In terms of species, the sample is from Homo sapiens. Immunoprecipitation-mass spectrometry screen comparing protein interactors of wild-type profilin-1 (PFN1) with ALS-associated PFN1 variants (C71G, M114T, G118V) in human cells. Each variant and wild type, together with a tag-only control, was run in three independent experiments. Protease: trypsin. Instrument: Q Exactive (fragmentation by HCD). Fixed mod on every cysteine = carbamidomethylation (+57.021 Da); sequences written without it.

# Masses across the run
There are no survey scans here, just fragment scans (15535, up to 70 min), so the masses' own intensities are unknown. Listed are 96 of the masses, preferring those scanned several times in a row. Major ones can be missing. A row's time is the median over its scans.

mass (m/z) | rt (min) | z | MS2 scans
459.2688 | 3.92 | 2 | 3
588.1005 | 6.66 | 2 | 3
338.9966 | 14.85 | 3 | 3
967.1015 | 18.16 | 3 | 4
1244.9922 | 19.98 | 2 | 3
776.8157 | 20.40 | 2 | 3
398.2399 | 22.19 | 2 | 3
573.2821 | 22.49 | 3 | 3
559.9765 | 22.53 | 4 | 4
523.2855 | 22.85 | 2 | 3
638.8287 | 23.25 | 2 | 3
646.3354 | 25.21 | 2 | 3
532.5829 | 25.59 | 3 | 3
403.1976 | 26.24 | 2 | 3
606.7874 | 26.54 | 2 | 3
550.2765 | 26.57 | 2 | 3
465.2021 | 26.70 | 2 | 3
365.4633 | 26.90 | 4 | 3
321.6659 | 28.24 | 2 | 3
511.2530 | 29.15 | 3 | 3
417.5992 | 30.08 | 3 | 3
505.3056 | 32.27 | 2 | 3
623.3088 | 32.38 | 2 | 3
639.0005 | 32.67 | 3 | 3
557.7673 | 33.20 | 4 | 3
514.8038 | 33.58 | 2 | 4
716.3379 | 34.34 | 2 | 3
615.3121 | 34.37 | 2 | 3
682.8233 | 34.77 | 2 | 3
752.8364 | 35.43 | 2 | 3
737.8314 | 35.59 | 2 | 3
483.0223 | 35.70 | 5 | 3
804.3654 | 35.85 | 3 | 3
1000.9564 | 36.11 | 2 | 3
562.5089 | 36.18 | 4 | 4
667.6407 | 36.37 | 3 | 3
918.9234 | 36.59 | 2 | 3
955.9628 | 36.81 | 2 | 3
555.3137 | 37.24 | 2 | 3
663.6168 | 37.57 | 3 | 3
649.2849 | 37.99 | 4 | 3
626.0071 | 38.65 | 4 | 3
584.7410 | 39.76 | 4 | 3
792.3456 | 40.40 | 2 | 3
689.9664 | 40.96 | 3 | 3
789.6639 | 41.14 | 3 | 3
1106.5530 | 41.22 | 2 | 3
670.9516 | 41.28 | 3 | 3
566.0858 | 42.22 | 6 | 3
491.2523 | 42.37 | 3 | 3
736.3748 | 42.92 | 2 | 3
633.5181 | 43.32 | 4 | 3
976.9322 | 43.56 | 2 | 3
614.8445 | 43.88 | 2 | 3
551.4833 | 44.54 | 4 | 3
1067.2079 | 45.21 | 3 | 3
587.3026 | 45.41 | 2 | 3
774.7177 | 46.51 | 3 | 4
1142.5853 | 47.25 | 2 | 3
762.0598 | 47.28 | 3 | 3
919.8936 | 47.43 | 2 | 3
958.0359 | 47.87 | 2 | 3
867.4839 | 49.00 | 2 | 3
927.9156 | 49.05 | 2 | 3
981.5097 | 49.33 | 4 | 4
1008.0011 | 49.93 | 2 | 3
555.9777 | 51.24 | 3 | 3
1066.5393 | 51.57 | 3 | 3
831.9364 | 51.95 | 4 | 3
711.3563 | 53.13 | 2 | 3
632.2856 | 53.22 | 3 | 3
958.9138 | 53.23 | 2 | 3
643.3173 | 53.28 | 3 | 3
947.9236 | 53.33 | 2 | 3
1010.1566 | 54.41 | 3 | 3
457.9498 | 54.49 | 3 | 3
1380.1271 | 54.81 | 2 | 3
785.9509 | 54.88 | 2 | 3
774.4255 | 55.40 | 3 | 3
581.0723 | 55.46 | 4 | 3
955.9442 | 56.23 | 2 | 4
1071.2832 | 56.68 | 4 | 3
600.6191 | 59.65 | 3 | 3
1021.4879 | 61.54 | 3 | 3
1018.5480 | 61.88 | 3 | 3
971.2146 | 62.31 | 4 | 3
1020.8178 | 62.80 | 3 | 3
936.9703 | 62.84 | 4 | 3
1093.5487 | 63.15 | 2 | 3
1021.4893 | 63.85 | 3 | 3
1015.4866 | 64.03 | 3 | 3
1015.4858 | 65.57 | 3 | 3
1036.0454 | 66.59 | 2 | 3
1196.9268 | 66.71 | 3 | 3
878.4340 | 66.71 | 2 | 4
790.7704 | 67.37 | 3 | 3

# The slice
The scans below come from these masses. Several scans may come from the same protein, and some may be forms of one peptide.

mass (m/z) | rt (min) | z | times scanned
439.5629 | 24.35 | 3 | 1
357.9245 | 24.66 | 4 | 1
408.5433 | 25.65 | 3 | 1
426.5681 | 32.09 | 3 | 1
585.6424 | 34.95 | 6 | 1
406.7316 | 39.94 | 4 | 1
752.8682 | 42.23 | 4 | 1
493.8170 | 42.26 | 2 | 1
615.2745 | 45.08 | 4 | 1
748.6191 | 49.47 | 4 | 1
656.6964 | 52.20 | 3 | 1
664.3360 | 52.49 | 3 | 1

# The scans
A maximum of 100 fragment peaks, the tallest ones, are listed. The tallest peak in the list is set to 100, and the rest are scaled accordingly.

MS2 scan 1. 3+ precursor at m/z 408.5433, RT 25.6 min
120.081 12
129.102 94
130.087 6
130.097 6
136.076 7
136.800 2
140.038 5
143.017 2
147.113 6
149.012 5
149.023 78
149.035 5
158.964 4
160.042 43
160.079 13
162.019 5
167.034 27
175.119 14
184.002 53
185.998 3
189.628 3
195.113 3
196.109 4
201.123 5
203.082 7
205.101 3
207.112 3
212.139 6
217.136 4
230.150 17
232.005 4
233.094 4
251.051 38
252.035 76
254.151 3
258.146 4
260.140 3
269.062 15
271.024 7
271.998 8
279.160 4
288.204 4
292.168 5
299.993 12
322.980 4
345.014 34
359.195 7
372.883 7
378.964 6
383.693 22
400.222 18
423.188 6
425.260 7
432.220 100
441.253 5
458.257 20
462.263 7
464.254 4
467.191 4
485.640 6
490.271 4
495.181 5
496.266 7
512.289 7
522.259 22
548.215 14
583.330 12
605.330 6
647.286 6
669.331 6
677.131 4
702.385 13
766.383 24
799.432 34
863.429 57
Explained peaks:
- 432.220: y7++
- 129.102: y1-H2O
- 863.429: y7
- 799.432: y7-CH4SO
- 766.383: y6
- 383.693: y6++
- 522.259: y4
- 400.222: y7-CH4SO++
- 702.385: y6-CH4SO
- 120.081: Imm-F
- 496.266: y8++
- 130.087: y1-NH3
- 423.188: y3
- 147.113: y1
- 669.331: y5
- 605.330: y5-CH4SO
- 233.094: b2
- 258.146: y2-H2O
- 205.101: a2
Possible peptides:
- MTKPPFVM[Oxidation]EK	secure, 99%
Source protein: Mitogen-activated protein kinase kinase kinase 20 (MAP3K20, Q9NYL2)

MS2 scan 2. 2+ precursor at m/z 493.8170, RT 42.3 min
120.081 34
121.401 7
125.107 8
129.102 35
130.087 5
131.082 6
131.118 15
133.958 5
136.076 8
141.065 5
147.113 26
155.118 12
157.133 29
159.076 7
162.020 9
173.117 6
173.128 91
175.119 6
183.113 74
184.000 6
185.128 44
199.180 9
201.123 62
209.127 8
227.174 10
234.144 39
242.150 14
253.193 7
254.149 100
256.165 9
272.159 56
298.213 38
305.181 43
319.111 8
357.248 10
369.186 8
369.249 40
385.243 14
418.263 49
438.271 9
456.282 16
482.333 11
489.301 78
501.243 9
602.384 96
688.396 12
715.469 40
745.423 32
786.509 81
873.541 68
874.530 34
Explained peaks:
- 254.149: b3-H2O
- 602.384: y6
- 173.128: a2
- 786.509: y8
- 489.301: y5
- 183.113: b2-H2O
- 873.541: y9
- 201.123: b2
- 272.159: b3
- 418.263: y4
- 185.128: internal-AL
- 305.181: y3
- 369.249: internal-ALLA
- 715.469: y7
- 234.144: y2
- 298.213: internal-ALL
- 129.102: y1-H2O
- 157.133: internal-AL-CO
- 147.113: y1
- 385.243: b4
- 357.248: a4
- 227.174: internal-LL
- 199.180: internal-LL-CO
- 256.165: internal-ALA
- 159.076: internal-SA
- 131.082: internal-SA-CO
- 130.087: y1-NH3
- 141.065: internal-SA-H2O
Possible peptides:
- LSALLALASK	secure, 99%
Source protein: Large ribosomal subunit protein uL24m (MRPL24, Q96A35)

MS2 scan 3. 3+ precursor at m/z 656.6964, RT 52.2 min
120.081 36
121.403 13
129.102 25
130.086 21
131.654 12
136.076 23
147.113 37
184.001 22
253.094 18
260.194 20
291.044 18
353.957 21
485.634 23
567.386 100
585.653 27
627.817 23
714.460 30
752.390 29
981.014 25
Explained peaks:
- 567.386: y5
- 147.113: y1
- 120.081: Imm-F
- 714.460: y6
- 129.102: y1-H2O
- 136.076: Imm-Y
- 627.817: b10++
- 130.086: y1-NH3
- 260.194: y2
- 253.094: internal-HD
Possible peptides:
- LTHDYINLFHFPPLIK	probable, 90%
Source protein: Mitogen-activated protein kinase kinase kinase 20 (MAP3K20, Q9NYL2)

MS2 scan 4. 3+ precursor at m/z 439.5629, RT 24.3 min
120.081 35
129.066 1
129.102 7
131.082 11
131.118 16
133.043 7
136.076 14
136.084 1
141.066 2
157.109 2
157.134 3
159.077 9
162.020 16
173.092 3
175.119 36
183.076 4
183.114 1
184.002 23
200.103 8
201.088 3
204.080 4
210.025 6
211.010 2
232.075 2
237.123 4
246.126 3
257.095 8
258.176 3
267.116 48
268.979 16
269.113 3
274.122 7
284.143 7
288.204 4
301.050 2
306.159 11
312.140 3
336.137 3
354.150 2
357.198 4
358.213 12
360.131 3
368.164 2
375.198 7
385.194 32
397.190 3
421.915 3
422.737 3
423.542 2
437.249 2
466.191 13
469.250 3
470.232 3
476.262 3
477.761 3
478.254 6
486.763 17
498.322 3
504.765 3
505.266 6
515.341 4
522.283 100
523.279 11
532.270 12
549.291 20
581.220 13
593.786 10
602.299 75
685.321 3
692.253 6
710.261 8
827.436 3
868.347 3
Explained peaks:
- 522.283: y9++
- 602.299: y10++
- 175.119: y1
- 486.763: y8++
- 358.213: y6++
- 593.786: y10-NH3++
- 274.122: b2
- 133.043: Imm-C(cam)
- 478.254: y8-NH3++
- 515.341: y4
- 246.126: a2
- 360.131: internal-CAQ
- 422.737: y7++
- 477.761: y8-H2O++
- 827.436: y7-NH3
- 258.176: y4++
- 157.109: y1-H2O
Possible peptides:
- LCAQEAEALRR	secure, 99%
Source protein: Synemin (SYNM, O15061)

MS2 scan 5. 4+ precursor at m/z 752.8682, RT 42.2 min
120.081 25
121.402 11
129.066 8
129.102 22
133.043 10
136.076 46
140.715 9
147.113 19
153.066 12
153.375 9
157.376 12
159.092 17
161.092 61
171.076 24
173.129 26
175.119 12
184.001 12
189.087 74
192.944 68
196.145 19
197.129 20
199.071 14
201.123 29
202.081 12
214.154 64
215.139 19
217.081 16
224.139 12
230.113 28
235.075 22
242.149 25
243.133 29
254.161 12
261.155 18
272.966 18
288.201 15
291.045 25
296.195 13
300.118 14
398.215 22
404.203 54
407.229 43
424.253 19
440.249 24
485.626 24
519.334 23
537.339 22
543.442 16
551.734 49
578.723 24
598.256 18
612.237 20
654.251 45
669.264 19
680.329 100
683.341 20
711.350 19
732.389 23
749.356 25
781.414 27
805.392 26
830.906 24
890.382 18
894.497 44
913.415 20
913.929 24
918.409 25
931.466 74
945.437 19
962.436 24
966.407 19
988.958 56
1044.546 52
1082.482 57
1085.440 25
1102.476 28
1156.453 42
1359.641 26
Explained peaks:
- 680.329: y11++
- 214.154: a2
- 988.958: y17++
- 1359.641: y11
- 120.081: Imm-F
- 242.149: b2
- 830.906: y14++
- 398.215: y3
- 129.102: y1-H2O
- 537.339: b5-H2O
- 945.437: y16++
- 424.253: b4-H2O
- 147.113: y1
- 261.155: y2
- 224.139: b2-H2O
- 133.043: Imm-C(cam)
Possible peptides:
- QIISILESM[Oxidation]SNDTSLPDKCNSFLHNK at M+1	probable, 90%
Source protein: Mitogen-activated protein kinase kinase kinase 20 (MAP3K20, Q9NYL2)

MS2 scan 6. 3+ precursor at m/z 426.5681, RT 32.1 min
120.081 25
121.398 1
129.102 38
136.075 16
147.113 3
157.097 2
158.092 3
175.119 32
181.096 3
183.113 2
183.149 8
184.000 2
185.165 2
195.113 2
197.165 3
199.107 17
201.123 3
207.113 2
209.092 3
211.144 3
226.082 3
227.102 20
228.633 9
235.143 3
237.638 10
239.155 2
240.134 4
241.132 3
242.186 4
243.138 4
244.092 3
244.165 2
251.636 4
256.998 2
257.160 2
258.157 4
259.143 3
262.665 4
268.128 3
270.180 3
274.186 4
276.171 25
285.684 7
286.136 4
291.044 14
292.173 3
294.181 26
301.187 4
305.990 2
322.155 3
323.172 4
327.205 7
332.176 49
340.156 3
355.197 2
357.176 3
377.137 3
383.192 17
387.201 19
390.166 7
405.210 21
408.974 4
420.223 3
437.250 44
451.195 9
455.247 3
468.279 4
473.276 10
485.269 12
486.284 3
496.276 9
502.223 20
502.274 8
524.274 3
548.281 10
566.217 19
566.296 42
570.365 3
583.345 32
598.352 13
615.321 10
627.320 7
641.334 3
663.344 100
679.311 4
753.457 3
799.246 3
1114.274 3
Explained peaks:
- 663.344: y5
- 332.176: y5++
- 437.250: y3
- 566.296: y4
- 175.119: y1
- 276.171: b2
- 120.081: Imm-F
- 405.210: b3
- 227.102: internal-EP
- 387.201: b3-H2O
- 199.107: internal-EP-CO
- 136.075: Imm-Y
- 548.281: y4-H2O
- 183.149: internal-PL-CO
- 390.166: internal-PEY
- 251.636: b4++
- 323.172: y5-H2O++
- 468.279: internal-KEPL
- 258.157: b2-H2O
- 274.186: y2
- 209.092: internal-EP-H2O
- 420.223: y3-NH3
- 211.144: internal-PL
- 259.143: b2-NH3
- 158.092: y1-NH3
- 355.197: internal-KEP
- 257.160: y2-NH3
Possible peptides:
- FKEPLPEYVR	secure, 99%
Source protein: RNA-binding protein NOB1 (NOB1, Q9ULX3)
Looks chimeric with: LKQDILDEM[Oxidation]R (3+, m/z 426.22): b2 242.186, y2 322.155, y3 451.195, b4 485.269, b5 598.352, y5 679.311

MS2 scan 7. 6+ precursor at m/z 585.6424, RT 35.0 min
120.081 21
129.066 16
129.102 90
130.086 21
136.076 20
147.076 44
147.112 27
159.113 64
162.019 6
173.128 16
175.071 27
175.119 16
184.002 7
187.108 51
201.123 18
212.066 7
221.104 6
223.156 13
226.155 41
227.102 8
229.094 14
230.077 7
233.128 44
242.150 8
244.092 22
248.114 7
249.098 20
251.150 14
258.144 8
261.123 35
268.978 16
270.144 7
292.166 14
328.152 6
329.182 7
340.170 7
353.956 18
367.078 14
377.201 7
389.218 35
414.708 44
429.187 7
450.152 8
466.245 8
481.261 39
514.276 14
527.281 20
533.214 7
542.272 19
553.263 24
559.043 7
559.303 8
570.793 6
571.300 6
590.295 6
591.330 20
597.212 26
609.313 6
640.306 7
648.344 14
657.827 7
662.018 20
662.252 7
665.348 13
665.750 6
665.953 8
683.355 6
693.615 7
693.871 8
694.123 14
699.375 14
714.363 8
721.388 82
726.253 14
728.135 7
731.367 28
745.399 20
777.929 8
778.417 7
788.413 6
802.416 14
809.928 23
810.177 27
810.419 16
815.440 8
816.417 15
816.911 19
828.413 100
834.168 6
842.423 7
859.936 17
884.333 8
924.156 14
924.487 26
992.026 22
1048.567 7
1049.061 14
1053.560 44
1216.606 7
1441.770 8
Explained peaks:
- 828.413: y7
- 129.102: y1-H2O
- 721.388: y12++
- 159.113: a2
- 187.108: b2
- 1053.560: y9
- 414.708: y7++
- 481.261: y12+++
- 389.218: internal-PYK
- 147.112: y1
- 924.487: y24+++ isotope
- 553.263: internal-PPQET
- 992.026: y17++
- 130.086: y1-NH3
- 120.081: Imm-F
- 527.281: y9++
- 591.330: y10++
- 136.076: Imm-Y
- 699.375: y18+++
- 924.156: y24+++
- 1049.061: y18++ isotope
- 258.144: y2-H2O
- 777.929: y13++
- 1441.770: y12
- 429.187: internal-SGFH
- 377.201: y3
- 1048.567: y18++
- 329.182: internal-SIQ
- 328.152: internal-PET
Possible peptides:
- VSSSIQHPETPLHISGFHLPYKPKPPQETEK	probable, 90%
Source protein: RNA-binding protein NOB1 (NOB1, Q9ULX3)

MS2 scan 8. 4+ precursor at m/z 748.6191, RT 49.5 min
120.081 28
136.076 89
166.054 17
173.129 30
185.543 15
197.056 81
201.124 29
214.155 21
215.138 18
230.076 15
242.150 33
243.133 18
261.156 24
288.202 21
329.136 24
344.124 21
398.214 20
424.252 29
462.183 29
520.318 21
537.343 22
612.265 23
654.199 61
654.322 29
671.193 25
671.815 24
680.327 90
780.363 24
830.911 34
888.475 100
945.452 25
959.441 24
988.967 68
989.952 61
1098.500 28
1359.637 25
Explained peaks:
- 680.327: y11++
- 988.967: y17++
- 830.911: y14++
- 242.150: b2
- 424.252: b4-H2O
- 120.081: Imm-F
- 945.452: y16++
- 1359.637: y11
- 671.815: y11-NH3++
- 261.156: y2
- 537.343: b5-H2O
- 214.155: a2
- 398.214: y3
Possible peptides:
- QIISILESMSNDTSLPDKCNSFLHNK	probable, 90%
Source protein: Mitogen-activated protein kinase kinase kinase 20 (MAP3K20, Q9NYL2)

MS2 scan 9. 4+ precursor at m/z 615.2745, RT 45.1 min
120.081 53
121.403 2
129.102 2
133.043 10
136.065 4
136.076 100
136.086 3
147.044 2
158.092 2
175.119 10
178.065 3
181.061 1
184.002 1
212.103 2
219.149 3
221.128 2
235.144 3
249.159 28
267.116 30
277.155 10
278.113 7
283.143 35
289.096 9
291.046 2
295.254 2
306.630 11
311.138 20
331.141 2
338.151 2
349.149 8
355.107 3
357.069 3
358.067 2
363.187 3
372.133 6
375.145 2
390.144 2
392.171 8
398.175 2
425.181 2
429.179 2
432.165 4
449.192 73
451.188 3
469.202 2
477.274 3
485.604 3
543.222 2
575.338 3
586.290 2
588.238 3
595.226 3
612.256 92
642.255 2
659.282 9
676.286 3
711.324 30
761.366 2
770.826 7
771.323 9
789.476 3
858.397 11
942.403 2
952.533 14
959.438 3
Explained peaks:
- 136.076: Imm-Y
- 449.192: y4
- 120.081: Imm-F
- 283.143: internal-YF-CO
- 249.159: internal-IY-CO
- 311.138: internal-YF
- 306.630: y5++
- 175.119: y1
- 133.043: Imm-C(cam)
- 277.155: internal-IY
- 392.171: y3
- 278.113: internal-YGG
- 432.165: y4-NH3
- 595.226: y5-NH3
- 375.145: y3-NH3
- 158.092: y1-NH3
Possible peptides:
- WYFDVERNSCNNFIYGGCR at M+1	favoured, 80%
Source protein: Kunitz-type protease inhibitor 2 (SPINT2, O43291), if the peptide is right

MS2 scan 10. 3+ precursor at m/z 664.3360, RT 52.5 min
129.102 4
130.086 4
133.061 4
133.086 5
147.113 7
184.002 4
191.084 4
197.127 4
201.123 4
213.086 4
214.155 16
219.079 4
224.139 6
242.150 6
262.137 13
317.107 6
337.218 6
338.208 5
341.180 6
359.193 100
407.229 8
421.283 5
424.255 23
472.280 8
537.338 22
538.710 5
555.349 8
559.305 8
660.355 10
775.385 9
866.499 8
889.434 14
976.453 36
Explained peaks:
- 359.193: y3
- 976.453: y9
- 424.255: b4-H2O
- 537.338: b5-H2O
- 214.155: a2
- 889.434: y8
- 262.137: y2
- 660.355: y6
- 775.385: y7
- 866.499: b8-H2O
- 555.349: b5
- 559.305: y5
- 472.280: y4
- 147.113: y1
- 224.139: b2-H2O
- 242.150: b2
- 317.107: internal-SND
- 337.218: b3-H2O
- 341.180: y3-H2O
- 338.208: b3-NH3
- 129.102: y1-H2O
- 213.086: internal-PD
- 219.079: internal-SM
- 201.123: internal-IS
- 191.084: internal-SM-CO
- 130.086: y1-NH3
Possible peptides:
- QIISILESMSNDTSLPDK	secure, 99%
Source protein: Mitogen-activated protein kinase kinase kinase 20 (MAP3K20, Q9NYL2)

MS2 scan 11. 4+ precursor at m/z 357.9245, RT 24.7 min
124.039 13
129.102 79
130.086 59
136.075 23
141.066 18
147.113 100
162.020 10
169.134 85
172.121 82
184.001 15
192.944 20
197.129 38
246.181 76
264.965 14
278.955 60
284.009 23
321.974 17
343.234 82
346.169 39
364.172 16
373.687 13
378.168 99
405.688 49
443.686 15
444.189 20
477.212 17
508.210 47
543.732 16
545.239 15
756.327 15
Explained peaks:
- 147.113: y1
- 378.168: b6++
- 169.134: internal-PV-CO
- 172.121: y3++
- 343.234: y3
- 129.102: y1-H2O
- 246.181: y2
- 130.086: y1-NH3
- 508.210: b8++
- 197.129: internal-PV
- 136.075: Imm-Y
- 141.066: b2-CH4SO
- 543.732: b9++
- 443.686: b7++
Possible peptides:
- GM[Oxidation]HYLHMEAPVK	favoured, 80%
- GMHYLHM[Oxidation]EAPVK	outside chance, 15%
Source protein: Mitogen-activated protein kinase kinase kinase 20 (MAP3K20, Q9NYL2)

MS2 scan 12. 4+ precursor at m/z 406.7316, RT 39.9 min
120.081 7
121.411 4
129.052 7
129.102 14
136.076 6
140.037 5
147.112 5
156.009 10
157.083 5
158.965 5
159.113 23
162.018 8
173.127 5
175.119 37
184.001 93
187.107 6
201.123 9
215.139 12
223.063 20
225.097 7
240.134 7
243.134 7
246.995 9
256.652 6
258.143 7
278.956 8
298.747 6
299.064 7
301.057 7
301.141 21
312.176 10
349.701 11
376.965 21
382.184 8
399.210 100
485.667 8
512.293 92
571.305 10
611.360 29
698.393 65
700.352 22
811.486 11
Explained peaks:
- 399.210: y3
- 512.293: y4
- 698.393: y6
- 175.119: y1
- 611.360: y5
- 159.113: internal-SV-CO
- 700.352: b6
- 215.139: a2
- 811.486: y7
- 349.701: y6++
- 312.176: y2
- 571.305: b5
- 201.123: internal-LS
- 382.184: y3-NH3
- 240.134: internal-EK-H2O
- 243.134: b2
- 258.143: internal-EK
- 225.097: internal-SH
- 256.652: y4++
- 187.107: internal-SV
- 173.127: internal-LS-CO
Possible peptides:
- IEKEAEILSVLSHR	secure, 99%
Source protein: Mitogen-activated protein kinase kinase kinase 20 (MAP3K20, Q9NYL2)

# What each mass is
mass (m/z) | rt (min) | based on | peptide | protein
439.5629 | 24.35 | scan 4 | LCAQEAEALRR | SYNM
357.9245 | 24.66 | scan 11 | GM[Oxidation]HYLHMEAPVK (site uncertain) | MAP3K20
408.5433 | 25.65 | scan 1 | MTKPPFVM[Oxidation]EK | MAP3K20
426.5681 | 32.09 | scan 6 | FKEPLPEYVR | NOB1
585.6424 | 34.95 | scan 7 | VSSSIQHPETPLHISGFHLPYKPKPPQETEK | NOB1
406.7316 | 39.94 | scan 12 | IEKEAEILSVLSHR | MAP3K20
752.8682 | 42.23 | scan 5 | QIISILESM[Oxidation]SNDTSLPDKCNSFLHNK at M+1 | MAP3K20
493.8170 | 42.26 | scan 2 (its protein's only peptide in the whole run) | LSALLALASK | MRPL24 (rests on one peptide)
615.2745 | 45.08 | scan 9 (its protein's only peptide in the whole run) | WYFDVERNSCNNFIYGGCR at M+1 (uncertain) | SPINT2, if the peptide is right (rests on one peptide)
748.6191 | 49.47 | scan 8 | QIISILESMSNDTSLPDKCNSFLHNK | MAP3K20
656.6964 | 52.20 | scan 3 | LTHDYINLFHFPPLIK | MAP3K20
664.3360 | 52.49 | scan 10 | QIISILESMSNDTSLPDK | MAP3K20

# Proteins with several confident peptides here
- Scans 1, 3, 5, 8, 10, 11 and 12: 6 peptides of Mitogen-activated protein kinase kinase kinase 20 (MAP3K20, Q9NYL2). These scans cover residues 50-63, 117-128, 255-280, 407-422 and 490-499 of its 800 residues.
- Scans 6 and 7: 2 peptides of RNA-binding protein NOB1 (NOB1, Q9ULX3). These scans cover residues 55-64 and 112-142 of its 412 residues.